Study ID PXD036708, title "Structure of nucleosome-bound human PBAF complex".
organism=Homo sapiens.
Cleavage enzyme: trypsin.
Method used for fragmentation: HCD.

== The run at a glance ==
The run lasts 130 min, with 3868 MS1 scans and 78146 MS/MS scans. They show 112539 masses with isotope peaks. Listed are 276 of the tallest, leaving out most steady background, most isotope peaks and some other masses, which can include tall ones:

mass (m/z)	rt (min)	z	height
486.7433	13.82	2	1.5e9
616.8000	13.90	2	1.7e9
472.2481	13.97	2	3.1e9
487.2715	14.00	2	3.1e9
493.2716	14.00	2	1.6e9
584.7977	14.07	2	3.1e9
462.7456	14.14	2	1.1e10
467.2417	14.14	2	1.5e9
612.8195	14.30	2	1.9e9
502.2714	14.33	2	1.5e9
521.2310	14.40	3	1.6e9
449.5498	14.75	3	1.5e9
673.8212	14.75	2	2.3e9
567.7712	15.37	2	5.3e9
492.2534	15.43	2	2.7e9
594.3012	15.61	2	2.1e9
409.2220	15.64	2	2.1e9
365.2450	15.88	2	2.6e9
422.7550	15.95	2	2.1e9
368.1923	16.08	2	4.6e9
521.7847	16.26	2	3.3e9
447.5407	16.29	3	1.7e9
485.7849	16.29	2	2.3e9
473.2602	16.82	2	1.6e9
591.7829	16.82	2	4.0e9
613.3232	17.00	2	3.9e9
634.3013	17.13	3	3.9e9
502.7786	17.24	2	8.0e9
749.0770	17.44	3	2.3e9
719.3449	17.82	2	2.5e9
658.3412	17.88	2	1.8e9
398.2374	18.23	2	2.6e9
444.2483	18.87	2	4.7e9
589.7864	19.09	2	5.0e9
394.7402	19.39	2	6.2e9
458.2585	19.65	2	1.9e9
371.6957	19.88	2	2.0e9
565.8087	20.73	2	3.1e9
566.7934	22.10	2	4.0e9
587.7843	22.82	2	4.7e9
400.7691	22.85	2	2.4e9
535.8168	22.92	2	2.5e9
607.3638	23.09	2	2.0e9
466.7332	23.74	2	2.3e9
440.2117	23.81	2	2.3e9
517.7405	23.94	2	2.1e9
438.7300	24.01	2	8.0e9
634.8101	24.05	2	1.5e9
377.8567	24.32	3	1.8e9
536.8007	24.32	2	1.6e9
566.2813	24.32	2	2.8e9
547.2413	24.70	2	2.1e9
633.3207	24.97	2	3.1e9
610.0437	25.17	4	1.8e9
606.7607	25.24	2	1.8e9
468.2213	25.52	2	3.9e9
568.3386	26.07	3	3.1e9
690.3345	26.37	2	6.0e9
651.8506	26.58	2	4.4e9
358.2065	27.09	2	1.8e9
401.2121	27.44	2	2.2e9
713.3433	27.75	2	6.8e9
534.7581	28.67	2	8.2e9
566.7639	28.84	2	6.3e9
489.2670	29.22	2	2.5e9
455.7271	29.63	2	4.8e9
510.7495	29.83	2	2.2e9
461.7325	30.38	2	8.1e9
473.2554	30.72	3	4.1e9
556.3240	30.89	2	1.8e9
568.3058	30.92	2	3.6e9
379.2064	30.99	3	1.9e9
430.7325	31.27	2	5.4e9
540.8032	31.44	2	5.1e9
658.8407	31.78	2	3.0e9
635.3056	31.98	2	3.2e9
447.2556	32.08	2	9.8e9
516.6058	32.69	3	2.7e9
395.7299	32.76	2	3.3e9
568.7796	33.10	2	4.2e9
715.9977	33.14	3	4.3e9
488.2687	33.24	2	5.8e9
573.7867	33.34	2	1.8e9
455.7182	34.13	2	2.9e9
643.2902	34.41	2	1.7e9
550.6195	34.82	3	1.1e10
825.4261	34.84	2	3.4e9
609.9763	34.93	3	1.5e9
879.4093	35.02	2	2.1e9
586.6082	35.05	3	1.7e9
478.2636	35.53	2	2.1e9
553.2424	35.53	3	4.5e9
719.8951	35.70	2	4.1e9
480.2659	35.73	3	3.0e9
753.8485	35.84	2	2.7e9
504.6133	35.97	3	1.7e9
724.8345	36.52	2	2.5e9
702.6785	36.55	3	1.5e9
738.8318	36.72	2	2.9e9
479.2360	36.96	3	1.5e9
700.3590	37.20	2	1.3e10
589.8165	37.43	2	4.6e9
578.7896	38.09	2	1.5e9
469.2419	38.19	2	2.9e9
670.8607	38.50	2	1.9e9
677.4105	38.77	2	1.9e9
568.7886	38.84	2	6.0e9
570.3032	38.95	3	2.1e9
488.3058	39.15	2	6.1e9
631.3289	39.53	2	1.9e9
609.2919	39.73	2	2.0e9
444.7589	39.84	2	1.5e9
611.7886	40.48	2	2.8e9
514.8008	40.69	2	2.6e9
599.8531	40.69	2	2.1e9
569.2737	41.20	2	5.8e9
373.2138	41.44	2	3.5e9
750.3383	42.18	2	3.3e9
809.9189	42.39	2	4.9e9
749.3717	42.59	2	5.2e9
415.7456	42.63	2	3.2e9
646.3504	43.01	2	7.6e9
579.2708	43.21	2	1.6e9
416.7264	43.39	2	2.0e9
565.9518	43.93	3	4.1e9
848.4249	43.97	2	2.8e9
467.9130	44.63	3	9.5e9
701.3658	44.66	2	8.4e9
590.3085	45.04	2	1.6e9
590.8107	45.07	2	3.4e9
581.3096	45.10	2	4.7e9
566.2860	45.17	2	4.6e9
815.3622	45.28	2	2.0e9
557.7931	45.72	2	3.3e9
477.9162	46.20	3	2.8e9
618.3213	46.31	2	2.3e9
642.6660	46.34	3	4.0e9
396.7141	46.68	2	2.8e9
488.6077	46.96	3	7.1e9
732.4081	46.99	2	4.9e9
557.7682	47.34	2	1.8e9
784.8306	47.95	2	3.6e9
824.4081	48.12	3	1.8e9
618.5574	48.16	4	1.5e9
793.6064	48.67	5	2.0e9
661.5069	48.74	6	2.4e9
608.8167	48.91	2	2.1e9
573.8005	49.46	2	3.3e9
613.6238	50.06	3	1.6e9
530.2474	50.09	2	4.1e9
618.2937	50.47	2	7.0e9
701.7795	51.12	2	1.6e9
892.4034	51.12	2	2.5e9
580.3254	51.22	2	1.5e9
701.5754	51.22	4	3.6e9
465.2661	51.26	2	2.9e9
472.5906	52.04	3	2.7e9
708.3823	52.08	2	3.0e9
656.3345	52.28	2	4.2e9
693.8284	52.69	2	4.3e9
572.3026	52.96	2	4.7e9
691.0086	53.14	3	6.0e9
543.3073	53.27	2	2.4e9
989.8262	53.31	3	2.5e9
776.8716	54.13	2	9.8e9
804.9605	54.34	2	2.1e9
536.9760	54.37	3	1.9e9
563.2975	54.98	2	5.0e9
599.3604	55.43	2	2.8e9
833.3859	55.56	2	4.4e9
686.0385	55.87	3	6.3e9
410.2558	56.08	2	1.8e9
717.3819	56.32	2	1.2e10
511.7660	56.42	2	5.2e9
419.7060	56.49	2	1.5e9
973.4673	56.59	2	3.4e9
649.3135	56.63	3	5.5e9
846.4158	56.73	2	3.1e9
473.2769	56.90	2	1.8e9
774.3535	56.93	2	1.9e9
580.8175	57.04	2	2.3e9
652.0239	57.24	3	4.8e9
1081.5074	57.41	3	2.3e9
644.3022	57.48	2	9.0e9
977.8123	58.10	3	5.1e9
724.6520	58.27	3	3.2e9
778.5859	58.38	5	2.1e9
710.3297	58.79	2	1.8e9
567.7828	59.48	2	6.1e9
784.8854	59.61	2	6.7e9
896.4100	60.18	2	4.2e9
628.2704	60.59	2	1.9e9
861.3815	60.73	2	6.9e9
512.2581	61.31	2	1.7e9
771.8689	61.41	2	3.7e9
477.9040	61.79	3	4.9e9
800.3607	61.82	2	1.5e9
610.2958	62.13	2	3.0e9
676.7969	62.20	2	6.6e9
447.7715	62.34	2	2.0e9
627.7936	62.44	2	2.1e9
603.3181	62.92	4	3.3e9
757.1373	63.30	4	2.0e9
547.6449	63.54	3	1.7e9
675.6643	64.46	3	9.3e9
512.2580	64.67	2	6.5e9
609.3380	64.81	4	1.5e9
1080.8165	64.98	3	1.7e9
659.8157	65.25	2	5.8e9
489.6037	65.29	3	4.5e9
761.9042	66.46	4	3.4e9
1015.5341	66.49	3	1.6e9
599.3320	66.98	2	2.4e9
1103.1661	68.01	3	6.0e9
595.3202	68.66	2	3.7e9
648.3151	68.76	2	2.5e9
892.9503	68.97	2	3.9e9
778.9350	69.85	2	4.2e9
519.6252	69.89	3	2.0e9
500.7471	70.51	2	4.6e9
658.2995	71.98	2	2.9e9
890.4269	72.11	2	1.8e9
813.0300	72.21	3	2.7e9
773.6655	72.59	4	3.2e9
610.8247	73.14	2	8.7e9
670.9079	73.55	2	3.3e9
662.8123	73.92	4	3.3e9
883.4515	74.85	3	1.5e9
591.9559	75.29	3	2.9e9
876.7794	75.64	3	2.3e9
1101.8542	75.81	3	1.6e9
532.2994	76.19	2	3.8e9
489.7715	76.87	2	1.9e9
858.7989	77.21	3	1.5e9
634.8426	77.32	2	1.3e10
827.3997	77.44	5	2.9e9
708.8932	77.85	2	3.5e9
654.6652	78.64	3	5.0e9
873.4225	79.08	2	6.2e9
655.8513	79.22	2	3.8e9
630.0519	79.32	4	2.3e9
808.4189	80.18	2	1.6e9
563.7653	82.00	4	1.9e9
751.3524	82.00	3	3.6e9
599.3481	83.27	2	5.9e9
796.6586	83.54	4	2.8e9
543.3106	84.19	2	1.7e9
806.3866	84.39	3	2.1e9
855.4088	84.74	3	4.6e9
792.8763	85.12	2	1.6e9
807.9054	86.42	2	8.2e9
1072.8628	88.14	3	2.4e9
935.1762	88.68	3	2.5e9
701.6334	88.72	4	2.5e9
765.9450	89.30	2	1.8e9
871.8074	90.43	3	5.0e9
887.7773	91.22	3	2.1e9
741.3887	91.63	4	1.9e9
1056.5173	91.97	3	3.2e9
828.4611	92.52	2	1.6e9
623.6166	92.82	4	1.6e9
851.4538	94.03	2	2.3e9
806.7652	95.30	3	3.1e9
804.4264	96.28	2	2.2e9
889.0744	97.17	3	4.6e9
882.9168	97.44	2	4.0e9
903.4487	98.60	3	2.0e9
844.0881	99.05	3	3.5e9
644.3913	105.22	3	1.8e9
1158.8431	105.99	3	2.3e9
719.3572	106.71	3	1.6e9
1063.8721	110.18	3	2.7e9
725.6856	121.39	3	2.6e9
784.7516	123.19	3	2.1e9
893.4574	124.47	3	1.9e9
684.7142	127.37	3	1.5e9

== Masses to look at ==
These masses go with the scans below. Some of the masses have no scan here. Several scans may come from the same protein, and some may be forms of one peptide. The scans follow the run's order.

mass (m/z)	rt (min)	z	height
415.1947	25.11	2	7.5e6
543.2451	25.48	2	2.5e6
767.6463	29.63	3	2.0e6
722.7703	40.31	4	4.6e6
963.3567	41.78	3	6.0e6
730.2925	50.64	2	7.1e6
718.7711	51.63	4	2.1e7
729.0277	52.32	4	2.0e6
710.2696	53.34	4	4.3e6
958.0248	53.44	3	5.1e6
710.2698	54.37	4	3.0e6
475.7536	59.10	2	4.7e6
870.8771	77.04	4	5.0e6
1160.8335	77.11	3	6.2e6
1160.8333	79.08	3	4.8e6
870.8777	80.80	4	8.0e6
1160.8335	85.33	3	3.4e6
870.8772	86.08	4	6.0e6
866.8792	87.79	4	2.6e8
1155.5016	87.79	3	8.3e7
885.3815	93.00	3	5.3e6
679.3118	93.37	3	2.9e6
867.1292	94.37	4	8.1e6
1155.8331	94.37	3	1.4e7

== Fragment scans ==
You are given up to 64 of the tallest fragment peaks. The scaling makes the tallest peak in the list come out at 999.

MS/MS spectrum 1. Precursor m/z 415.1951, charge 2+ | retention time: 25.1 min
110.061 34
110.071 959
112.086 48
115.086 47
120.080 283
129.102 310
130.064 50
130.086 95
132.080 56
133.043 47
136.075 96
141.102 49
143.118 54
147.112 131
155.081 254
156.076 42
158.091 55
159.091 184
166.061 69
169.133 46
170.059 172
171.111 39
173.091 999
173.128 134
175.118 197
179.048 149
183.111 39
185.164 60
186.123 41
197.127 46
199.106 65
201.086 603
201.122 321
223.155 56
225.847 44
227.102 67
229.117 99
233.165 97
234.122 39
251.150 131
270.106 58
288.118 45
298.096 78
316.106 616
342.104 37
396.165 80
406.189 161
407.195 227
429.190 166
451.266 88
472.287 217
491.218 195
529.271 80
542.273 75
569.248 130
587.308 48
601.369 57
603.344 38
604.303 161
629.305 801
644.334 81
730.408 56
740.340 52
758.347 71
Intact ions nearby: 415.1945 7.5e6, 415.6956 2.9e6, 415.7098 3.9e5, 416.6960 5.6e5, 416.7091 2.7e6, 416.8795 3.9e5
Labelled peaks: 110.071 imm. H, 133.043 imm. C(cam), 173.091 a2, 173.128 int(SL-CO), 179.048 y1, 183.111 int(SL-H2O), 201.086 b2, 201.122 int(SL), 223.155 int(IH-CO), 251.150 int(IH), 270.106 b3-H2O, 288.118 b3, 298.096 y2-H2O, 316.106 y2, 406.189 prec-H2O(2+), 429.190 y3, 451.266 int(SLIH), 542.273 y4, 629.305 y5, 740.340 y6-H2O, 758.347 y6
Rank 1: AESLIHC[+57.0215] (secure, 99%)
From: PHD finger protein 10 (PHF10, Q8WUB8)

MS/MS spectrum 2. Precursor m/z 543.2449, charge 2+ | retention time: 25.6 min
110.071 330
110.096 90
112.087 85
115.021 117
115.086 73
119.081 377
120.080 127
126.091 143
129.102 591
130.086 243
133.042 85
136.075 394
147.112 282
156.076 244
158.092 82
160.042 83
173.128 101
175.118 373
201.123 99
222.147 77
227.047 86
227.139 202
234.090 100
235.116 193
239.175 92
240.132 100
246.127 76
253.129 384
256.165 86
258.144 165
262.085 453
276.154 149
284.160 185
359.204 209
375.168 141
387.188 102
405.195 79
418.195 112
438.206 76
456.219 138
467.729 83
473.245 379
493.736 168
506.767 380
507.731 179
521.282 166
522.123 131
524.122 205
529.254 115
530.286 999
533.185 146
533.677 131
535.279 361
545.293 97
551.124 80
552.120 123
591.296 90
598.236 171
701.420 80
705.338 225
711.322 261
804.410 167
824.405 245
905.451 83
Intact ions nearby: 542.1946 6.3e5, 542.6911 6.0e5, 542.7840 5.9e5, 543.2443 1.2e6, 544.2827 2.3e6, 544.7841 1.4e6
Labelled peaks: 110.071 imm. H, 133.042 imm. C(cam), 156.076 y1, 234.090 a2, 235.116 y2-H2O, 253.129 y2, 262.085 b2, 375.168 b3, 438.206 y4, 598.236 y5, 711.322 y6, 824.405 y7
Rank 1: TC[+57.0215]IIC[+57.0215]GQPH (secure, 99%)
From: PHD finger protein 10 (PHF10, Q8WUB8)

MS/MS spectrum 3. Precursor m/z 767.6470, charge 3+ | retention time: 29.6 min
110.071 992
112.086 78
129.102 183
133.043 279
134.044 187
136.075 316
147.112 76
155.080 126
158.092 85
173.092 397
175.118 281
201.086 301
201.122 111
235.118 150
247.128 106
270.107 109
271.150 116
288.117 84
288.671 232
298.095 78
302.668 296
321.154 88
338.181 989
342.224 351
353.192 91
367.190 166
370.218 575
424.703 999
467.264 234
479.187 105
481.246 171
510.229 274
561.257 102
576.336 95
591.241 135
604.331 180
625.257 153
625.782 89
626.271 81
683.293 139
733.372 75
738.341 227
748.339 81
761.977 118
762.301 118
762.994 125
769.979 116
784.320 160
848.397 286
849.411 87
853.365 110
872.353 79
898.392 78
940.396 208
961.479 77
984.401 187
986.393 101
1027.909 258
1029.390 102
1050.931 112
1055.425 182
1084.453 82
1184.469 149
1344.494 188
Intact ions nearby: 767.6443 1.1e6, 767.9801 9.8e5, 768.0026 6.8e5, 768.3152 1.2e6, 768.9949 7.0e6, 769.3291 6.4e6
Labelled peaks: 110.071 imm. H, 133.043 imm. C(cam), 134.044 y1, 173.092 a2, 201.086 b2, 247.128 y2, 270.107 b3-H2O, 288.117 b3, 591.241 y5, 761.977 prec-NH3(3+), 872.353 y8, 898.392 b8, 986.393 y9, 1027.909 b18(2+), 1050.931 y18(2+), 1084.453 b19(2+)
Rank 1: AESLIHC[+57.0215]SQC[+57.0215]ENSGHPSC[+57.0215]LD (probable, 90%)
From: PHD finger protein 10 (PHF10, Q8WUB8)

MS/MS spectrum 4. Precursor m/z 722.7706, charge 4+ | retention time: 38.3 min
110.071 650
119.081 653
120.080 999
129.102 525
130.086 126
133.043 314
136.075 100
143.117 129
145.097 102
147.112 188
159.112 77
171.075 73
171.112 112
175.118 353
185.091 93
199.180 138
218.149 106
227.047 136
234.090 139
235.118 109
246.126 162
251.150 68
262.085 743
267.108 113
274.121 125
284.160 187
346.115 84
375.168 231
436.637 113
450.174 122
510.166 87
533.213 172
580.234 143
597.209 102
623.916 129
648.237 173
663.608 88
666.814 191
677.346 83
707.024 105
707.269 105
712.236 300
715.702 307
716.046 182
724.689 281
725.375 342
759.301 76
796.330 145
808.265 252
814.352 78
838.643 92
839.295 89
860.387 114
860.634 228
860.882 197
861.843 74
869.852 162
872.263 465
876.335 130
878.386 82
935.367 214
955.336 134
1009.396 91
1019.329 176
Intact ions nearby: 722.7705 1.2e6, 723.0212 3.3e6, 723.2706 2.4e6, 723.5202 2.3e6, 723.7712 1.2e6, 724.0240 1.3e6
Labelled peaks: 110.071 imm. H, 120.080 imm. F, 133.043 imm. C(cam), 175.118 y1, 234.090 a2, 235.118 int(PH), 246.126 int(C[+57.0215]I-CO), 262.085 b2, 267.108 int(HE), 274.121 int(C[+57.0215]I), 346.115 int(C[+57.0215]GQ), 375.168 b3, 436.637 y6(2+), 450.174 y3, 510.166 y7(2+), 533.213 y4-CH4SO, 580.234 b14(3+), 597.209 y4, 623.916 b15(3+), 648.237 y5-CH4SO, 712.236 y5, 759.301 int(PHHEEE), 796.330 b13(2+), 808.265 y6-CH4SO, 838.643 y19(3+), 869.852 b14(2+), 872.263 y6, 876.335 y20(3+), 935.367 b15(2+), 955.336 y7-CH4SO, 1019.329 y7
Rank 1: TC[+57.0215]IIC[+57.0215]GQPHHEEEM[+15.9949]MFC[+57.0215]DM[+15.9949]C[+57.0215]DR (favoured, 65%); TC[+57.0215]IIC[+57.0215]GQPHHEEEMM[+15.9949]FC[+57.0215]DM[+15.9949]C[+57.0215]DR (outside chance, 25%)
From: PHD finger protein 10 (PHF10, Q8WUB8)

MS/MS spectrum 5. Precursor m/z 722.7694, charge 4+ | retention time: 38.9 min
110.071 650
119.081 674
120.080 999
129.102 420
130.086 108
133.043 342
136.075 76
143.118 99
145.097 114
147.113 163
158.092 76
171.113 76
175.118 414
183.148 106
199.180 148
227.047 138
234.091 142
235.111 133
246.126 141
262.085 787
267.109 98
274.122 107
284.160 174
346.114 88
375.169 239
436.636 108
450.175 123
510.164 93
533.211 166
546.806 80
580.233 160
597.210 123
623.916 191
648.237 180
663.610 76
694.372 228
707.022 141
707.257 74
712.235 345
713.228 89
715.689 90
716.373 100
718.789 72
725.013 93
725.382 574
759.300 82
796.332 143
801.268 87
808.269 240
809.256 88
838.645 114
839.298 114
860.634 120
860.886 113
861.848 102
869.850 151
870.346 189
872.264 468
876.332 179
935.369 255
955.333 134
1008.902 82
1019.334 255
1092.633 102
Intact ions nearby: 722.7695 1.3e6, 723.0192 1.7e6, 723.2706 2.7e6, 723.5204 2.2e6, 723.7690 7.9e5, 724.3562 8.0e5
Labelled peaks: 110.071 imm. H, 120.080 imm. F, 133.043 imm. C(cam), 158.092 y1-NH3, 175.118 y1, 234.091 a2, 246.126 int(C[+57.0215]I-CO), 262.085 b2, 267.109 int(HE), 274.122 int(C[+57.0215]I), 346.114 int(C[+57.0215]GQ), 375.169 b3, 436.636 y6(2+), 450.175 y3, 533.211 y4-CH4SO, 580.233 b14(3+), 597.210 y4, 623.916 b15(3+), 648.237 y5-CH4SO, 712.235 y5, 759.300 int(PHHEEE), 796.332 b13(2+), 808.269 y6-CH4SO, 838.645 y19(3+), 869.850 b14(2+), 870.346 b14(2+) isotope, 872.264 y6, 876.332 y20(3+), 935.369 b15(2+), 955.333 y7-CH4SO, 1008.902 b16(2+), 1019.334 y7
Rank 1: TC[+57.0215]IIC[+57.0215]GQPHHEEEM[+15.9949]MFC[+57.0215]DM[+15.9949]C[+57.0215]DR (uncertain, 60%); TC[+57.0215]IIC[+57.0215]GQPHHEEEMM[+15.9949]FC[+57.0215]DM[+15.9949]C[+57.0215]DR (outside chance, 30%)
From: PHD finger protein 10 (PHF10, Q8WUB8)

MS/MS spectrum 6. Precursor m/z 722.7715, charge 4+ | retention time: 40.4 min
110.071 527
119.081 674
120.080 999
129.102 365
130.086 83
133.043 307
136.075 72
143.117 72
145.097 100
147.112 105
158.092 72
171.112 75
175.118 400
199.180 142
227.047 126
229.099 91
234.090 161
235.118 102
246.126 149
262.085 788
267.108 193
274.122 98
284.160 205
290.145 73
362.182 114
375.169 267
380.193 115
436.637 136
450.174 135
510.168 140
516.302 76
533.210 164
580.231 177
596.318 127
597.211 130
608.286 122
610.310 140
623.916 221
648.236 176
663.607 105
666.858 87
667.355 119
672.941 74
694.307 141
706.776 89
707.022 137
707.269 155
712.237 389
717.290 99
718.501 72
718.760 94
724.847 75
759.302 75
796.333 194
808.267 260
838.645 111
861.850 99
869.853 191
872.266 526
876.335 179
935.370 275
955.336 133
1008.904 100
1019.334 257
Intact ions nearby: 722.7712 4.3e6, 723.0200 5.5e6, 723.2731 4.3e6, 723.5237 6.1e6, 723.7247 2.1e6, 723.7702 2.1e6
Labelled peaks: 110.071 imm. H, 120.080 imm. F, 133.043 imm. C(cam), 158.092 y1-NH3, 175.118 y1, 234.090 a2, 235.118 int(PH), 246.126 int(C[+57.0215]I-CO), 262.085 b2, 267.108 int(HE), 274.122 int(C[+57.0215]I), 290.145 y2, 375.169 b3, 436.637 y6(2+), 450.174 y3, 510.168 y7(2+), 533.210 y4-CH4SO, 580.231 b14(3+), 597.211 y4, 623.916 b15(3+), 648.236 y5-CH4SO, 672.941 b16(3+), 712.237 y5, 759.302 int(PHHEEE), 796.333 b13(2+), 808.267 y6-CH4SO, 838.645 y19(3+), 869.853 b14(2+), 872.266 y6, 876.335 y20(3+), 935.370 b15(2+), 955.336 y7-CH4SO, 1008.904 b16(2+), 1019.334 y7
Rank 1: TC[+57.0215]IIC[+57.0215]GQPHHEEEM[+15.9949]MFC[+57.0215]DM[+15.9949]C[+57.0215]DR (uncertain, 55%); TC[+57.0215]IIC[+57.0215]GQPHHEEEMM[+15.9949]FC[+57.0215]DM[+15.9949]C[+57.0215]DR (uncertain, 45%)
From: PHD finger protein 10 (PHF10, Q8WUB8)

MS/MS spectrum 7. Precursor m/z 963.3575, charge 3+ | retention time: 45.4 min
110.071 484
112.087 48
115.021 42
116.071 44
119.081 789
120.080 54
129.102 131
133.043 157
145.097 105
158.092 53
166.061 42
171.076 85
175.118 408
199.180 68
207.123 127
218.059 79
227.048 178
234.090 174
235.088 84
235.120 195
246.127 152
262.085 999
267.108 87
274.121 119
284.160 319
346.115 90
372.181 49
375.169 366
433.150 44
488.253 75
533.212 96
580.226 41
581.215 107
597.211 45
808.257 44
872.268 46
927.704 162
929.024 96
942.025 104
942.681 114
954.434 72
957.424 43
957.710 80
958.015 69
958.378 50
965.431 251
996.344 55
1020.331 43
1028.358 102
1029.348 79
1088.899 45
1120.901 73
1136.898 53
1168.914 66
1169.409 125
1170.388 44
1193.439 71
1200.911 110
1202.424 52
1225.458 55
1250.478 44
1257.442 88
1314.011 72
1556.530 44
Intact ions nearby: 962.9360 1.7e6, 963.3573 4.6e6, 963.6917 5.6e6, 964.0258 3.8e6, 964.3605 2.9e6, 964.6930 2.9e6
Labelled peaks: 110.071 imm. H, 112.087 imm. R-NH3, 120.080 imm. F, 133.043 imm. C(cam), 158.092 y1-NH3, 175.118 y1, 234.090 a2, 262.085 b2, 346.115 int(C[+57.0215]GQ), 375.169 b3, 433.150 y3-NH3, 488.253 b4, 533.212 y4-CH4SO, 597.211 y4, 872.268 y6, 942.025 prec-CH4SO(3+), 1028.358 y15(2+), 1088.899 y17-CH4SO(2+), 1120.901 y17(2+), 1168.914 y18-CH4SO(2+), 1169.409 y18-CH4SO(2+) isotope, 1200.911 y18(2+)
Rank 1: TC[+57.0215]IIC[+57.0215]GQPHHEEEMM[+15.9949]FC[+57.0215]DM[+15.9949]C[+57.0215]DR (uncertain, 45%); TC[+57.0215]IIC[+57.0215]GQPHHEEEM[+15.9949]MFC[+57.0215]DM[+15.9949]C[+57.0215]DR (uncertain, 40%); TC[+57.0215]IIC[+57.0215]GQPHHEEEM[+15.9949]M[+15.9949]FC[+57.0215]DMC[+57.0215]DR (outside chance, 5%)
From: PHD finger protein 10 (PHF10, Q8WUB8)

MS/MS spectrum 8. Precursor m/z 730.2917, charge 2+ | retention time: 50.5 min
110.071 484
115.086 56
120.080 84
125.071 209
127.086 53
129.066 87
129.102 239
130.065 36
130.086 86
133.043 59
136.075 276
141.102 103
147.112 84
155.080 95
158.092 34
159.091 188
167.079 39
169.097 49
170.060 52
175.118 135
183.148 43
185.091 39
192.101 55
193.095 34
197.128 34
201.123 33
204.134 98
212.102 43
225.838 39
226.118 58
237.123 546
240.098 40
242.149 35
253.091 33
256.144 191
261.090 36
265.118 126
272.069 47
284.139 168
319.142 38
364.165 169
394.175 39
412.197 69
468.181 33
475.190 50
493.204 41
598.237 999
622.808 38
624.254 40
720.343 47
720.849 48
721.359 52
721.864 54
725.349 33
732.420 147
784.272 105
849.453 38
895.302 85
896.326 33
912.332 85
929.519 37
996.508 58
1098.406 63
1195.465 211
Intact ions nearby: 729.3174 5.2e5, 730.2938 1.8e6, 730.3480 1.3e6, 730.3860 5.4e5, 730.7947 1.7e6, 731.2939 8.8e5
Labelled peaks: 129.102 y1-H2O, 130.086 y1-NH3, 133.043 imm. C(cam), 136.075 imm. Y, 147.112 y1, 159.091 imm. W, 237.123 a2, 256.144 int(PW-CO), 265.118 b2, 284.139 int(PW), 412.197 int(PWQ), 475.190 y3-H2O, 493.204 y3, 598.237 y8(2+), 624.254 y4, 784.272 y5, 895.302 y6-NH3, 912.332 y6, 1098.406 y7, 1195.465 y8
Rank 1: TYPWQC[+57.0215]ME[+57.0215]C[+57.0215]K (uncertain, 60%); TYPWQC[+57.0215]MEC[+57.0215]K[+57.0215] (outside chance, 10%)
From: PHD finger protein 10 (PHF10, Q8WUB8), if the peptide is right

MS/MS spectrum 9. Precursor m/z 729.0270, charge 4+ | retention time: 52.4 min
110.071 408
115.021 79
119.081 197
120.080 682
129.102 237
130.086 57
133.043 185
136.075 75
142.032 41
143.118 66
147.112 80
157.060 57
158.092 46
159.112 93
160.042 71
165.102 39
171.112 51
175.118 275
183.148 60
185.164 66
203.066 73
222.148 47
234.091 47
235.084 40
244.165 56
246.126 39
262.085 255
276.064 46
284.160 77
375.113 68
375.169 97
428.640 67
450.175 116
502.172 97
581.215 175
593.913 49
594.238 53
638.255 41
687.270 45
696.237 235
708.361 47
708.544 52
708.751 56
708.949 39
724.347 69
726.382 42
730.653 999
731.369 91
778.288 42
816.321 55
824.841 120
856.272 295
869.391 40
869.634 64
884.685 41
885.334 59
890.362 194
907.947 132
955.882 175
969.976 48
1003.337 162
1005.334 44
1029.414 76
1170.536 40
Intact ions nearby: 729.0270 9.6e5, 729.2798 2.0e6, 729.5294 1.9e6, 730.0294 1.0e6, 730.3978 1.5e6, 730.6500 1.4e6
Labelled peaks: 110.071 imm. H, 120.080 imm. F, 133.043 imm. C(cam), 158.092 y1-NH3, 175.118 y1, 234.091 a2, 262.085 b2, 276.064 int(C[+57.0215]D), 375.169 b3, 428.640 y6(2+), 450.175 y3, 502.172 y7(2+), 581.215 y4, 593.913 b14(3+), 696.237 y5, 816.321 b13-NH3(2+), 824.841 b13(2+), 856.272 y6, 884.685 y20(3+), 890.362 b14(2+), 955.882 b15(2+), 1003.337 y7, 1029.414 b16(2+)
Rank 1: TC[+57.0215]IIC[+57.0215]GQPHH[+57.0215]EEEMMFC[+57.0215]DMC[+57.0215]DR (outside chance, 15%); TC[+57.0215]IIC[+57.0215]GQPH[+57.0215]HEEEMMFC[+57.0215]DMC[+57.0215]DR (outside chance, 15%)
From: PHD finger protein 10 (PHF10, Q8WUB8), if the peptide is right

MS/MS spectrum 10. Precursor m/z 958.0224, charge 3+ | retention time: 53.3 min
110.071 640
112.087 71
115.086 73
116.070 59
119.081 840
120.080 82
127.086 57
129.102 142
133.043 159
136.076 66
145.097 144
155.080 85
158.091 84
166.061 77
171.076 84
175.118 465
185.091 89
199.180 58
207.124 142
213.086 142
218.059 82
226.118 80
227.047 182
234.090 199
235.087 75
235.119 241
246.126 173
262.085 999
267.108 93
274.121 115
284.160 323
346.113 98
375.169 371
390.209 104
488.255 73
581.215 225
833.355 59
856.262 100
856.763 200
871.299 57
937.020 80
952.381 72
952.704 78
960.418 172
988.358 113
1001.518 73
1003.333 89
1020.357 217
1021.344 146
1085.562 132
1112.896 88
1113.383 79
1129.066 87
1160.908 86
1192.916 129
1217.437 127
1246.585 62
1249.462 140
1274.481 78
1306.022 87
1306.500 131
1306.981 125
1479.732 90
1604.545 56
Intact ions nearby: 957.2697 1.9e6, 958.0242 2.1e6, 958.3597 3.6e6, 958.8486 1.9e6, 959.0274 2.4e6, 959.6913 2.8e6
Labelled peaks: 110.071 imm. H, 112.087 imm. R-NH3, 120.080 imm. F, 133.043 imm. C(cam), 158.091 y1-NH3, 175.118 y1, 207.124 int(PH-CO), 218.059 int(C[+57.0215]G), 226.118 int(QP), 234.090 a2, 235.119 int(PH), 246.126 int(C[+57.0215]I-CO), 262.085 b2, 267.108 int(HE), 274.121 int(C[+57.0215]I), 375.169 b3, 488.255 b4, 581.215 y4, 833.355 b7, 856.262 y6, 988.358 y15-CH4SO(2+), 1003.333 y7, 1020.357 y15(2+), 1112.896 y17(2+), 1160.908 y18-CH4SO(2+), 1192.916 y18(2+), 1249.462 y19(2+), 1604.545 y12-CH4SO
Rank 1: TC[+57.0215]IIC[+57.0215]GQPHHEEEMM[+15.9949]FC[+57.0215]DMC[+57.0215]DR (uncertain, 50%); TC[+57.0215]IIC[+57.0215]GQPHHEEEM[+15.9949]MFC[+57.0215]DMC[+57.0215]DR (uncertain, 40%)
From: PHD finger protein 10 (PHF10, Q8WUB8)

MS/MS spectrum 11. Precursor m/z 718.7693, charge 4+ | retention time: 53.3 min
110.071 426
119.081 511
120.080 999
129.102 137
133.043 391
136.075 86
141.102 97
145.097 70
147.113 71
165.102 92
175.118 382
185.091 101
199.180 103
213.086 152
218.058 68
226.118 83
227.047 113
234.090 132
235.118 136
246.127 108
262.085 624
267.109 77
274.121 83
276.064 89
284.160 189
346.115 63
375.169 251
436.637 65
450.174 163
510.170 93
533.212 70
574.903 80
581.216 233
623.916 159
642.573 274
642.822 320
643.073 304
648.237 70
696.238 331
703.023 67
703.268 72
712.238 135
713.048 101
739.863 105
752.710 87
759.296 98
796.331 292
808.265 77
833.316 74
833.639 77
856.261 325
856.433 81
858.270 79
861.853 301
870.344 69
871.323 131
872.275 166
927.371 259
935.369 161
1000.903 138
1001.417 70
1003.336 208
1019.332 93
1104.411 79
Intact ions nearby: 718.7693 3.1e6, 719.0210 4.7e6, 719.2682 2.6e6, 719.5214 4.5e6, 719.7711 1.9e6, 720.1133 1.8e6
Labelled peaks: 110.071 imm. H, 120.080 imm. F, 133.043 imm. C(cam), 175.118 y1, 218.058 int(C[+57.0215]G), 226.118 int(QP), 234.090 a2, 235.118 int(PH), 246.127 int(C[+57.0215]I-CO), 262.085 b2, 267.109 int(HE), 274.121 int(C[+57.0215]I), 276.064 int(C[+57.0215]D), 346.115 int(C[+57.0215]GQ), 375.169 b3, 450.174 y3, 533.212 int(HHEE), 574.903 b14(3+), 581.216 y4, 623.916 b15(3+), 696.238 y5, 796.331 b13(2+), 861.853 b14(2+), 935.369 b15(2+), 1003.336 y7
Rank 1: TC[+57.0215]IIC[+57.0215]GQPHHEEEMM[+15.9949]FC[+57.0215]DMC[+57.0215]DR (uncertain, 60%); TC[+57.0215]IIC[+57.0215]GQPHHEEEMMFC[+57.0215]DM[+15.9949]C[+57.0215]DR (outside chance, 35%)
From: PHD finger protein 10 (PHF10, Q8WUB8)

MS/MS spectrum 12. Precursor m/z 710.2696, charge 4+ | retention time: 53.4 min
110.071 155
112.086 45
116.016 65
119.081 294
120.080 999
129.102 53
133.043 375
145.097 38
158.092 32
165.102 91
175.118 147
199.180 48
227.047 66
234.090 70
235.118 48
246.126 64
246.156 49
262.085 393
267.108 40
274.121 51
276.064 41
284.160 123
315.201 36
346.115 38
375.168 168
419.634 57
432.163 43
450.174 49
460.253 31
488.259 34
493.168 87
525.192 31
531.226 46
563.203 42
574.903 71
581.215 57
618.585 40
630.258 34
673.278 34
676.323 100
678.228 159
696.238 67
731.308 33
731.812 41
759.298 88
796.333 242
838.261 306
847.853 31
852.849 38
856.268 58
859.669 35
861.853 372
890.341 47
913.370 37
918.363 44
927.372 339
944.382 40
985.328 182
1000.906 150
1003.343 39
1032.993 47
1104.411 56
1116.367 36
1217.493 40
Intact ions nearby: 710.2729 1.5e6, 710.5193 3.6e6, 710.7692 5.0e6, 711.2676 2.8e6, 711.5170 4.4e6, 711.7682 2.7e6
Labelled peaks: 110.071 imm. H, 112.086 imm. R-NH3, 120.080 imm. F, 133.043 imm. C(cam), 158.092 y1-NH3, 175.118 y1, 234.090 a2, 235.118 int(PH), 246.126 int(C[+57.0215]I-CO), 262.085 b2, 267.108 int(HE), 274.121 int(C[+57.0215]I), 276.064 int(C[+57.0215]D), 346.115 int(C[+57.0215]GQ), 375.168 b3, 419.634 y6(2+), 432.163 y3-H2O, 450.174 y3, 493.168 y7(2+), 525.192 int(HEEE), 531.226 b13(3+), 563.203 y4-H2O, 574.903 b14(3+), 581.215 y4, 618.585 b15(3+), 630.258 int(PHHEE), 678.228 y5, 731.812 b12(2+), 759.298 int(PHHEEE), 796.333 b13(2+), 838.261 y6, 852.849 b14-H2O(2+), 859.669 y20(3+), 861.853 b14(2+), 918.363 b15-H2O(2+), 927.372 b15(2+), 985.328 y7, 1000.906 b16(2+), 1116.367 y8
Rank 1: TC[+57.0215]IIC[+57.0215]GQPHHEEEMMFC[+57.0215]D[-18.0106]MC[+57.0215]DR (favoured, 65%); TC[+57.0215]IIC[+57.0215]GQPHHEEEMMFC[+57.0215]DMC[+57.0215]D[-18.0106]R (outside chance, 20%)
From: PHD finger protein 10 (PHF10, Q8WUB8)

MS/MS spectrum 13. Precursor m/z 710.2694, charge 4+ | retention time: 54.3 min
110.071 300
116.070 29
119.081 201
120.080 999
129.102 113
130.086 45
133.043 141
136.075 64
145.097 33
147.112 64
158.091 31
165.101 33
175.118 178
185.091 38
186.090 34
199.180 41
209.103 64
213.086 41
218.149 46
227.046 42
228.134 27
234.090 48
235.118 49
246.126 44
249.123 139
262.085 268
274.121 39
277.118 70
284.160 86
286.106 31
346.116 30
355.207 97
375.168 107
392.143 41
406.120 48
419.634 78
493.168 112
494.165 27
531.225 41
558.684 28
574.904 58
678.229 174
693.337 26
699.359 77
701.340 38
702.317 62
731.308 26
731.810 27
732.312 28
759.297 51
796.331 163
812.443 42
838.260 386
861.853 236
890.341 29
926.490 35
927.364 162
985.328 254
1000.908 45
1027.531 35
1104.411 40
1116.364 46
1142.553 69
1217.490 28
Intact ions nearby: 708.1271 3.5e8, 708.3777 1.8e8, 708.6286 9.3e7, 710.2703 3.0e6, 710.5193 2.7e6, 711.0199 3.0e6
Labelled peaks: 110.071 imm. H, 120.080 imm. F, 133.043 imm. C(cam), 158.091 y1-NH3, 175.118 y1, 234.090 a2, 235.118 int(PH), 246.126 int(C[+57.0215]I-CO), 262.085 b2, 274.121 int(C[+57.0215]I), 346.116 int(C[+57.0215]GQ), 375.168 b3, 419.634 y6(2+), 493.168 y7(2+), 531.225 b13(3+), 558.684 y8(2+), 574.904 b14(3+), 678.229 y5, 731.810 b12(2+), 732.312 b12(2+) isotope, 759.297 b18(3+), 796.331 b13(2+), 838.260 y6, 861.853 b14(2+), 927.364 b15(2+), 985.328 y7, 1000.908 b16(2+), 1116.364 y8
Rank 1: TC[+57.0215]IIC[+57.0215]GQPHHEEEMMFC[+57.0215]DMC[+57.0215]D[-18.0106]R (outside chance, 20%); TC[+57.0215]IIC[+57.0215]GQPHHEEEMMFC[+57.0215]D[-18.0106]MC[+57.0215]DR (outside chance, 20%)
From: PHD finger protein 10 (PHF10, Q8WUB8), if the peptide is right

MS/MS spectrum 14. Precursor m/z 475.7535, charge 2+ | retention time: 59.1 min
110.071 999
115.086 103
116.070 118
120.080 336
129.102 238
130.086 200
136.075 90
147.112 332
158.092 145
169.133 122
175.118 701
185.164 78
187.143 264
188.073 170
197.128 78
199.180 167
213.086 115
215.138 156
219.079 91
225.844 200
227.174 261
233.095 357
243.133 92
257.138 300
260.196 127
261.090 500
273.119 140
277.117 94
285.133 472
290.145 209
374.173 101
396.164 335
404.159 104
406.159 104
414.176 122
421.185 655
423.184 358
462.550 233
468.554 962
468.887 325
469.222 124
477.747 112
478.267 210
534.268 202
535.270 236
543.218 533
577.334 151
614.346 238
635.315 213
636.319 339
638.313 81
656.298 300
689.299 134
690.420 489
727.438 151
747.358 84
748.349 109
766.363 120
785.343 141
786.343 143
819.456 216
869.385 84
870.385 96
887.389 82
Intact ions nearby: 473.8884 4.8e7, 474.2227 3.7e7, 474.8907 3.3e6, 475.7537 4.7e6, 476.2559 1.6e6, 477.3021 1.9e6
Labelled peaks: 129.102 y1-H2O, 130.086 y1-NH3, 147.112 y1, 233.095 a2, 260.196 y2, 261.090 b2, 374.173 b3, 478.267 y4, 577.334 y5, 690.420 y6, 819.456 y7
Rank 1: MELVSMIK (secure, 99%)
From: PHD finger protein 10 (PHF10, Q8WUB8)

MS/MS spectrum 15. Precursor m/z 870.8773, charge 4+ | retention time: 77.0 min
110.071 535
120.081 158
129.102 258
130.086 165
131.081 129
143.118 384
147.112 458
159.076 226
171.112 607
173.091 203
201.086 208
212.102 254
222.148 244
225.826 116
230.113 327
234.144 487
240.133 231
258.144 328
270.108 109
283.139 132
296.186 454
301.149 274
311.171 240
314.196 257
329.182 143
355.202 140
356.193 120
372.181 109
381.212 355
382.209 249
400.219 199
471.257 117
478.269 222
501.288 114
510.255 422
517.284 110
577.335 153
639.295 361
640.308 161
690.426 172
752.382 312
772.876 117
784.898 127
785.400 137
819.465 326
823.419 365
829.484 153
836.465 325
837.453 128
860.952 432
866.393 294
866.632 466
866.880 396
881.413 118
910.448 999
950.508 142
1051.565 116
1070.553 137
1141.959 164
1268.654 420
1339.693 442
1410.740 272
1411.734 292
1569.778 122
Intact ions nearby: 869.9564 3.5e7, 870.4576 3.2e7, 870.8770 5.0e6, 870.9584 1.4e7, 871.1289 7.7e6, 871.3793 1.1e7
Compared with scan 14, this peptide measures about 2529.99 Da heavier. Shared peaks include that scan's y1, y4, y5, y6 and y7.
Labelled peaks: 110.071 imm. H, 129.102 y1-H2O, 130.086 y1-NH3, 147.112 y1, 173.091 a2, 201.086 b2, 270.108 b3-H2O, 478.269 y4, 517.284 y9-H2O(2+), 577.335 y5, 690.426 y6, 819.465 y7, 866.393 prec-H2O(4+), 866.632 prec-NH3(4+), 866.880 prec-NH3(4+) isotope, 950.508 y8, 1051.565 y9, 1141.959 b20(2+)
Rank 1: AESLIHC[+57.0215]SQC[+57.0215]ENSGHPSC[+57.0215]LDM[+15.9949]TMELVSMIK (probable, 90%)
From: PHD finger protein 10 (PHF10, Q8WUB8)

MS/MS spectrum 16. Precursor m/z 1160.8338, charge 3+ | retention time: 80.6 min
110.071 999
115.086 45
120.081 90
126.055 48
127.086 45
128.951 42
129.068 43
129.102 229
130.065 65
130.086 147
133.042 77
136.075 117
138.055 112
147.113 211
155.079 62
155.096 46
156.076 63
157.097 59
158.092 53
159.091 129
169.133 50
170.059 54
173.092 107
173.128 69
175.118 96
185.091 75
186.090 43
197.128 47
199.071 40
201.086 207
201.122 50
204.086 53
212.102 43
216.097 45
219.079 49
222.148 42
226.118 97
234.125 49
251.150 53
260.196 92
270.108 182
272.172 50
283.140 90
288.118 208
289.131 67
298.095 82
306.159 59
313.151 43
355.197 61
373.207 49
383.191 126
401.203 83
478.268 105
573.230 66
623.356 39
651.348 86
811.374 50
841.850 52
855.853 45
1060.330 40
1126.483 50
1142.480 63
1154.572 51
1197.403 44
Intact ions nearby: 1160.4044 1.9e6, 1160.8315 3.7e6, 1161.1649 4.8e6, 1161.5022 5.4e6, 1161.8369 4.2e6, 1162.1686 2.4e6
Labelled peaks: 110.071 imm. H, 129.102 y1-H2O, 130.086 y1-NH3, 133.042 imm. C(cam), 147.113 y1, 157.097 int(PS-CO), 173.092 a2, 173.128 int(SL-CO), 185.091 int(PS), 201.086 b2, 201.122 int(SL), 216.097 int(SQ), 219.079 int(SM), 251.150 int(IH), 260.196 y2, 270.108 b3-H2O, 288.118 b3, 298.095 int(HC[+57.0215]), 373.207 a4, 383.191 b4-H2O, 401.203 b4, 478.268 y4, 573.230 int(PSC[+57.0215]LD), 651.348 b6, 811.374 b7, 855.853 b15(2+)
Rank 1: AESLIHC[+57.0215]SQC[+57.0215]ENSGHPSC[+57.0215]LDM[+15.9949]TMELVSMIK (uncertain, 50%); AESLIHC[+57.0215]SQC[+57.0215]ENSGHPSC[+57.0215]LDMTM[+15.9949]ELVSMIK (uncertain, 40%)
From: PHD finger protein 10 (PHF10, Q8WUB8)

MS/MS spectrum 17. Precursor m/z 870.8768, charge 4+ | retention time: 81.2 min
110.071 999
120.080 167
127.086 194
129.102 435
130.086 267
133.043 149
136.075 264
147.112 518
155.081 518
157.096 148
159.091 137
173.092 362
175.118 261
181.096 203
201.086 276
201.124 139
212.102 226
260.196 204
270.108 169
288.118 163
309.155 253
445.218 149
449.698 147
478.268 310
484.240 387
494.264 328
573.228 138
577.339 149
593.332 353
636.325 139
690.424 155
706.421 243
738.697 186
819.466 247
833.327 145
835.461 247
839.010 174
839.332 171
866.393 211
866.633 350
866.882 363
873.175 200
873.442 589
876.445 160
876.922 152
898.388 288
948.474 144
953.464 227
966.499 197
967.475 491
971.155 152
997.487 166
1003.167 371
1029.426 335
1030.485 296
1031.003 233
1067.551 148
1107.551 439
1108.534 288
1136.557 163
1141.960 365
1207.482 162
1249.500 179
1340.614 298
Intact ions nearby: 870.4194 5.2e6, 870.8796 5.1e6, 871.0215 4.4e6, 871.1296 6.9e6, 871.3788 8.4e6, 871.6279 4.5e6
Same precursor as scan 15, but 4 min later. A modification may sit on another residue here, which would move the fragments between the two sites. Shared peaks include scan 15's b2, b20(2+) and y1.
Labelled peaks: 110.071 imm. H, 129.102 y1-H2O, 130.086 y1-NH3, 133.043 imm. C(cam), 147.112 y1, 173.092 a2, 201.086 b2, 260.196 y2, 270.108 b3-H2O, 288.118 b3, 494.264 y4, 573.228 int(PSC[+57.0215]LD), 593.332 y5, 706.421 y6, 835.461 y7, 839.010 b22(3+), 866.633 prec-NH3(4+), 866.882 prec-NH3(4+) isotope, 966.499 y8, 1067.551 y9, 1141.960 b20(2+), 1207.482 b21(2+), 1249.500 b22-NH3(2+)
Rank 1: AESLIHC[+57.0215]SQC[+57.0215]ENSGHPSC[+57.0215]LDMTMELVSM[+15.9949]IK (uncertain, 50%); AESLIHC[+57.0215]SQC[+57.0215]ENSGHPSC[+57.0215]LDMTM[+15.9949]ELVSMIK (outside chance, 35%)
From: PHD finger protein 10 (PHF10, Q8WUB8)

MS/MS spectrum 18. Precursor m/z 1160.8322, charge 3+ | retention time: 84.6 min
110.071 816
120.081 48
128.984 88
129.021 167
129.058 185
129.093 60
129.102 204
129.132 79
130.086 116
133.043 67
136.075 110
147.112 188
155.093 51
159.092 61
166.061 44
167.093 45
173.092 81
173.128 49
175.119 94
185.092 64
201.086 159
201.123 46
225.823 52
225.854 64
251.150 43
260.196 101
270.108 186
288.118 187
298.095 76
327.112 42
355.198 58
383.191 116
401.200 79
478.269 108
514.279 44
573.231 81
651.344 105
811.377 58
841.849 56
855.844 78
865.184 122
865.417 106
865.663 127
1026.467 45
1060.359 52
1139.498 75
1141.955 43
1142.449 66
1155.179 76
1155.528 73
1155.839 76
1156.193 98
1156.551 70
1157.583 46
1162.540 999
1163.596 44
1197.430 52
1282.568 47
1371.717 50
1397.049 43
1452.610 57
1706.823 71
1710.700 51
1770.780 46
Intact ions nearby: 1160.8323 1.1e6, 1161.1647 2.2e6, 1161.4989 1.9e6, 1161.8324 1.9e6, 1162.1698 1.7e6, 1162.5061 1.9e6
Labelled peaks: 110.071 imm. H, 129.102 y1-H2O, 130.086 y1-NH3, 133.043 imm. C(cam), 147.112 y1, 173.092 a2, 173.128 int(SL-CO), 185.092 int(PS), 201.086 b2, 201.123 int(SL), 251.150 int(IH), 260.196 y2, 270.108 b3-H2O, 288.118 b3, 298.095 int(HC[+57.0215]), 383.191 b4-H2O, 401.200 b4, 478.269 y4, 514.279 b5, 573.231 int(PSC[+57.0215]LD), 651.344 b6, 811.377 b7, 855.844 b15(2+), 1026.467 b9, 1139.498 y20-NH3(2+), 1141.955 b20(2+), 1142.449 b20(2+) isotope, 1155.179 prec-NH3(3+), 1452.610 b25(2+), 1710.700 b15, 1770.780 y15
Rank 1: AESLIHC[+57.0215]SQC[+57.0215]ENSGHPSC[+57.0215]LDM[+15.9949]TMELVSMIK (uncertain, 45%); AESLIHC[+57.0215]SQC[+57.0215]ENSGHPSC[+57.0215]LDMTM[+15.9949]ELVSMIK (uncertain, 40%)
From: PHD finger protein 10 (PHF10, Q8WUB8)

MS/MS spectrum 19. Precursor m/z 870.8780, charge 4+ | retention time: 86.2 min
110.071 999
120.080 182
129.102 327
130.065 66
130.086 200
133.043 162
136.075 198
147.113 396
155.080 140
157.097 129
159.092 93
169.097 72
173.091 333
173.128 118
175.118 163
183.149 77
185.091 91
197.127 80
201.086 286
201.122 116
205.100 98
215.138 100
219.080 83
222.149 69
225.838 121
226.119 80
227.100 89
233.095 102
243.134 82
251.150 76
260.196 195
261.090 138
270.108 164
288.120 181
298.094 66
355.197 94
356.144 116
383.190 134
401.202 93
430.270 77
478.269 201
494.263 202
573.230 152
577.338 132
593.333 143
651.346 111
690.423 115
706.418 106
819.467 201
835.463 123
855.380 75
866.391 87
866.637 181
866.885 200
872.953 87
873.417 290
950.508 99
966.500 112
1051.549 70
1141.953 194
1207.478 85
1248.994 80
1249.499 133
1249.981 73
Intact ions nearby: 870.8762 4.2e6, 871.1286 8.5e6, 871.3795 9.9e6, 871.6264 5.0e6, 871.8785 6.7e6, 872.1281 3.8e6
Same precursor as scan 15, but 9 min later. Shared peaks include scan 15's b20(2+), y1, y4, y5, y6, y7, y8 and y9.
Labelled peaks: 110.071 imm. H, 129.102 y1-H2O, 130.086 y1-NH3, 133.043 imm. C(cam), 147.113 y1, 157.097 int(PS-CO), 173.091 a2, 173.128 int(SL-CO), 185.091 int(PS), 201.086 b2, 201.122 int(SL), 205.100 int(TM-CO), 215.138 int(EL-CO), 219.080 int(SM), 233.095 int(TM), 243.134 int(EL), 251.150 int(IH), 260.196 y2, 261.090 int(ME), 270.108 b3-H2O, 288.120 b3, 298.094 int(HC[+57.0215]), 383.190 b4-H2O, 401.202 b4, 478.269 y4, 573.230 int(PSC[+57.0215]LD), 577.338 y5, 651.346 b6, 690.423 y6, 819.467 y7, 866.391 prec-H2O(4+), 866.637 prec-NH3(4+), 866.885 prec-NH3(4+) isotope, 950.508 y8, 1051.549 y9, 1141.953 b20(2+)
Rank 1: AESLIHC[+57.0215]SQC[+57.0215]ENSGHPSC[+57.0215]LDM[+15.9949]TMELVSMIK (favoured, 75%); AESLIHC[+57.0215]SQC[+57.0215]ENSGHPSC[+57.0215]LDMTM[+15.9949]ELVSMIK (outside chance, 15%)
From: PHD finger protein 10 (PHF10, Q8WUB8)

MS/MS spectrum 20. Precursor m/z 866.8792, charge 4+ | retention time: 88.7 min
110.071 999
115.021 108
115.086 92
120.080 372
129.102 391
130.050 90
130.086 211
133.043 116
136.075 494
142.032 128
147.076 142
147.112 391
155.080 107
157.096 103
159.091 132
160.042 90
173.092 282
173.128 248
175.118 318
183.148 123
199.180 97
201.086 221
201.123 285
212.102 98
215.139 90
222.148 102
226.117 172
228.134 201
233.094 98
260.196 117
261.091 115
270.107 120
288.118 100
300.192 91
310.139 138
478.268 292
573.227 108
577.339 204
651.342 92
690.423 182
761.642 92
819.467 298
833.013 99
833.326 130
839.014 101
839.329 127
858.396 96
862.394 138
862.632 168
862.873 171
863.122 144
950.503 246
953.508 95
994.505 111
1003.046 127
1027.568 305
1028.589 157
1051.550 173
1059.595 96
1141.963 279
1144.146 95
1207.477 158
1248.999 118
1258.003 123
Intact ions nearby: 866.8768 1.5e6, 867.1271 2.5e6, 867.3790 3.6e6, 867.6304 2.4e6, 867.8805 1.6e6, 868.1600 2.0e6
Against scan 15, this peptide measures about 15.99 Da lighter. Recurring here: scan 15's b20(2+), y1, y4, y5, y6, y7, y8 and y9.
Labelled peaks: 110.071 imm. H, 129.102 y1-H2O, 130.086 y1-NH3, 133.043 imm. C(cam), 147.112 y1, 173.092 a2, 173.128 int(SL-CO), 201.086 b2, 201.123 int(SL), 233.094 int(MT), 260.196 y2, 261.091 int(ME), 270.107 b3-H2O, 288.118 b3, 300.192 int(LVS), 478.268 y4, 577.339 y5, 651.342 b6, 690.423 y6, 761.642 b20(3+), 819.467 y7, 839.014 b22(3+), 862.632 prec-NH3(4+), 950.503 y8, 1051.550 y9, 1141.963 b20(2+), 1207.477 b21(2+), 1248.999 b22-H2O(2+), 1258.003 b22(2+)
Rank 1: AESLIHC[+57.0215]SQC[+57.0215]ENSGHPSC[+57.0215]LDMTMELVSMIK (probable, 90%)
From: PHD finger protein 10 (PHF10, Q8WUB8)

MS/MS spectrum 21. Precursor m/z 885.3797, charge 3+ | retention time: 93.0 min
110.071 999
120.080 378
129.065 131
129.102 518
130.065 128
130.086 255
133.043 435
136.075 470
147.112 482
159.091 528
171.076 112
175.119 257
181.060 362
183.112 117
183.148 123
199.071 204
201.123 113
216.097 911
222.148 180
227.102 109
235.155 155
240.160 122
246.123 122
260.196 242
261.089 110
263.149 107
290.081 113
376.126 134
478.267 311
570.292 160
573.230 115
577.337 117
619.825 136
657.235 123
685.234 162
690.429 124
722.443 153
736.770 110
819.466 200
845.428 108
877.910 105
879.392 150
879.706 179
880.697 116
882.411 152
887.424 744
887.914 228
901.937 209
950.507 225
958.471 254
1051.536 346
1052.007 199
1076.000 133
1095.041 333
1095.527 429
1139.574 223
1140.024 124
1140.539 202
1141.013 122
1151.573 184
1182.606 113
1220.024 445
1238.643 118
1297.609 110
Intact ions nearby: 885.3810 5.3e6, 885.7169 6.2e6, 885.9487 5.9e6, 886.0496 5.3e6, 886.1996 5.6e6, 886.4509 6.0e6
Against scan 20, this peptide measures about 810.37 Da lighter. Shared peaks include that scan's y1, y2, y4, y5, y6, y7, y8 and y9. Moved by the same mass, divided by the ion's charge: that scan's b20(2+) to 736.770 (b13(2+) here).
Labelled peaks: 110.071 imm. H, 129.102 y1-H2O, 130.086 y1-NH3, 133.043 imm. C(cam), 147.112 y1, 199.071 b2-NH3, 216.097 b2, 260.196 y2, 376.126 b3, 478.267 y4, 573.230 int(PSC[+57.0215]LD), 577.337 y5, 690.429 y6, 736.770 b13(2+), 819.466 y7, 877.910 y15(2+), 879.392 prec-H2O(3+), 879.706 prec-NH3(3+), 950.507 y8, 1051.536 y9, 1140.024 y20(2+), 1182.606 y10, 1220.024 y21(2+), 1297.609 y11
Rank 1: SQC[+57.0215]ENSGHPSC[+57.0215]LDMTMELVSMIK (secure, 99%)
From: PHD finger protein 10 (PHF10, Q8WUB8)

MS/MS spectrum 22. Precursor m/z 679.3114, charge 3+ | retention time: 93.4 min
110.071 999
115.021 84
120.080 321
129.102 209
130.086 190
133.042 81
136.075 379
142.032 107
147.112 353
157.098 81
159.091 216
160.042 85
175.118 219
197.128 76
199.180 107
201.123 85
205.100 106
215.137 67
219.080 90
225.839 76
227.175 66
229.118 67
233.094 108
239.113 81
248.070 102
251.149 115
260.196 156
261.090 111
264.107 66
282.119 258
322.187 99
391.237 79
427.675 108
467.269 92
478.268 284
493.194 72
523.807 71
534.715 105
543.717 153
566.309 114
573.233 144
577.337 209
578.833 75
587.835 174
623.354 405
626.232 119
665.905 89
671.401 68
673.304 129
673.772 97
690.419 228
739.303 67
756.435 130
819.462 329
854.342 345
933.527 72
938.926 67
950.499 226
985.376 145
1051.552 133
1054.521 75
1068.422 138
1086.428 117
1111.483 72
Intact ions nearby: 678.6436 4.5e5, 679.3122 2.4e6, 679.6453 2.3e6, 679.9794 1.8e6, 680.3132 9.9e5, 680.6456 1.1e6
Compared with scan 21, this peptide measures about 618.20 Da lighter. Recurring here: that scan's y1, y2, y4, y5, y6, y7, y8 and y9. Moved by the same mass, divided by the ion's charge: scan 21's b13(2+) to 427.675 (b8(2+) here).
Labelled peaks: 110.071 imm. H, 129.102 y1-H2O, 130.086 y1-NH3, 133.042 imm. C(cam), 147.112 y1, 201.123 int(LD-CO), 205.100 int(MT-CO), 219.080 int(SM), 229.118 int(LD), 233.094 int(MT), 248.070 int(SC[+57.0215]), 260.196 y2, 261.090 int(ME), 264.107 b3-H2O, 282.119 b3, 391.237 y3, 427.675 b8(2+), 478.268 y4, 493.194 b9(2+), 534.715 b10-H2O(2+), 543.717 b10(2+), 573.233 int(PSC[+57.0215]LD), 577.337 y5, 626.232 b6, 673.304 prec-H2O(3+), 690.419 y6, 819.462 y7, 854.342 b8, 950.499 y8, 985.376 b9, 1051.552 y9, 1068.422 b10-H2O, 1086.428 b10
Rank 1: SGHPSC[+57.0215]LDMTMELVSMIK (secure, 99%)
From: PHD finger protein 10 (PHF10, Q8WUB8)

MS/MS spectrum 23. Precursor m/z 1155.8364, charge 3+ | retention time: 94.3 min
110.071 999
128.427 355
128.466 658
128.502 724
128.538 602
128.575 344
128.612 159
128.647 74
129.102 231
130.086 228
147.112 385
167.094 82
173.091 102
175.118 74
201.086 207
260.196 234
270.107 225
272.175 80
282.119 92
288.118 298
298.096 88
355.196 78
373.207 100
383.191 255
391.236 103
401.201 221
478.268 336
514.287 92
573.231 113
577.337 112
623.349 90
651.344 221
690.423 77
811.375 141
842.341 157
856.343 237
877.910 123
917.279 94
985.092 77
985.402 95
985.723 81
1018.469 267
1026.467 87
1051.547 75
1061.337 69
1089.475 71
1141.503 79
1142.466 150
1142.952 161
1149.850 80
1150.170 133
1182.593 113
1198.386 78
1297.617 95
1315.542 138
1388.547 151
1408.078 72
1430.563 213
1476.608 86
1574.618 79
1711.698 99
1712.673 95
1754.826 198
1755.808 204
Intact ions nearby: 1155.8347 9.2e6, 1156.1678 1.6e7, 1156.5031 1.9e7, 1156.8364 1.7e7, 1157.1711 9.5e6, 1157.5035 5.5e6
Compared with scan 20, this peptide measures about 1.00 Da heavier. Shared peaks include that scan's b3, b6, y1, y2, y4, y5, y6 and y9.
Labelled peaks: 110.071 imm. H, 129.102 y1-H2O, 130.086 y1-NH3, 147.112 y1, 173.091 a2, 201.086 b2, 260.196 y2, 270.107 b3-H2O, 282.119 int(SGH), 288.118 b3, 298.096 int(HC[+57.0215]), 373.207 a4, 383.191 b4-H2O, 391.236 y3, 401.201 b4, 478.268 y4, 514.287 b5, 573.231 int(PSC[+57.0215]LD), 577.337 y5, 623.349 a6, 651.344 b6, 690.423 y6, 811.375 b7, 856.343 b15(2+), 877.910 y15(2+), 1018.469 y18(2+), 1026.467 b9, 1051.547 y9, 1182.593 y10, 1297.617 y11, 1315.542 b11, 1388.547 b24(2+), 1408.078 y24(2+), 1430.563 b12, 1476.608 y25(2+), 1574.618 b14, 1754.826 y15
Rank 1: AESLIHC[+57.0215]SQC[+57.0215]EN[+0.9840]SGHPSC[+57.0215]LDMTMELVSMIK (probable, 90%)
From: PHD finger protein 10 (PHF10, Q8WUB8)

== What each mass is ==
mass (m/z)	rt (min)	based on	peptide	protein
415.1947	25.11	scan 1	AESLIHC[+57.0215]	PHF10
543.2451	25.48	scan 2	TC[+57.0215]IIC[+57.0215]GQPH	PHF10
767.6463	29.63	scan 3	AESLIHC[+57.0215]SQC[+57.0215]ENSGHPSC[+57.0215]LD	PHF10
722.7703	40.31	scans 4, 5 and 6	TC[+57.0215]IIC[+57.0215]GQPHHEEEM[+15.9949]MFC[+57.0215]DM[+15.9949]C[+57.0215]DR (site uncertain)	PHF10
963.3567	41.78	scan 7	TC[+57.0215]IIC[+57.0215]GQPHHEEEMM[+15.9949]FC[+57.0215]DM[+15.9949]C[+57.0215]DR (site uncertain)	PHF10
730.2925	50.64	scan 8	TYPWQC[+57.0215]ME[+57.0215]C[+57.0215]K (uncertain)	PHF10, if the peptide is right
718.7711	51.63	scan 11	TC[+57.0215]IIC[+57.0215]GQPHHEEEMM[+15.9949]FC[+57.0215]DMC[+57.0215]DR (site uncertain)	PHF10
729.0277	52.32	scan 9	TC[+57.0215]IIC[+57.0215]GQPHH[+57.0215]EEEMMFC[+57.0215]DMC[+57.0215]DR (only a guess)	PHF10, if the peptide is right
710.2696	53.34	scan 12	TC[+57.0215]IIC[+57.0215]GQPHHEEEMMFC[+57.0215]D[-18.0106]MC[+57.0215]DR (site uncertain)	PHF10
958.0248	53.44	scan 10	TC[+57.0215]IIC[+57.0215]GQPHHEEEMM[+15.9949]FC[+57.0215]DMC[+57.0215]DR (site uncertain)	PHF10
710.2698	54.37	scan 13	TC[+57.0215]IIC[+57.0215]GQPHHEEEMMFC[+57.0215]DMC[+57.0215]D[-18.0106]R (only a guess)	PHF10, if the peptide is right
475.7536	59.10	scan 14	MELVSMIK	PHF10
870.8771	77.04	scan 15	AESLIHC[+57.0215]SQC[+57.0215]ENSGHPSC[+57.0215]LDM[+15.9949]TMELVSMIK	PHF10
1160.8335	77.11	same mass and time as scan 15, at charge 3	AESLIHC[+57.0215]SQC[+57.0215]ENSGHPSC[+57.0215]LDM[+15.9949]TMELVSMIK	PHF10
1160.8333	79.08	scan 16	AESLIHC[+57.0215]SQC[+57.0215]ENSGHPSC[+57.0215]LDM[+15.9949]TMELVSMIK (site uncertain)	PHF10
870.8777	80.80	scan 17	AESLIHC[+57.0215]SQC[+57.0215]ENSGHPSC[+57.0215]LDMTMELVSM[+15.9949]IK (site uncertain)	PHF10
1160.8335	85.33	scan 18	AESLIHC[+57.0215]SQC[+57.0215]ENSGHPSC[+57.0215]LDM[+15.9949]TMELVSMIK (site uncertain)	PHF10
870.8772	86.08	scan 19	AESLIHC[+57.0215]SQC[+57.0215]ENSGHPSC[+57.0215]LDM[+15.9949]TMELVSMIK (site uncertain)	PHF10
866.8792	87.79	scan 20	AESLIHC[+57.0215]SQC[+57.0215]ENSGHPSC[+57.0215]LDMTMELVSMIK	PHF10
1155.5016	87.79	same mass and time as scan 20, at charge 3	AESLIHC[+57.0215]SQC[+57.0215]ENSGHPSC[+57.0215]LDMTMELVSMIK	PHF10
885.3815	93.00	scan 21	SQC[+57.0215]ENSGHPSC[+57.0215]LDMTMELVSMIK	PHF10
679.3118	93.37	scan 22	SGHPSC[+57.0215]LDMTMELVSMIK	PHF10
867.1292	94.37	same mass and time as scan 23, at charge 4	AESLIHC[+57.0215]SQC[+57.0215]EN[+0.9840]SGHPSC[+57.0215]LDMTMELVSMIK	PHF10
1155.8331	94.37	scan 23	AESLIHC[+57.0215]SQC[+57.0215]EN[+0.9840]SGHPSC[+57.0215]LDMTMELVSMIK	PHF10

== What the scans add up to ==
- Scans 1, 2, 3, 4, 5, 6, 7, 10, 11, 12, 14, 15, 16, 17, 18, 19, 20, 21, 22 and 23: 8 peptides of PHD finger protein 10 (PHF10, Q8WUB8). These scans cover residues 395-424 and 435-456 of its 498 residues. Scans 8, 9 and 13 may belong here too.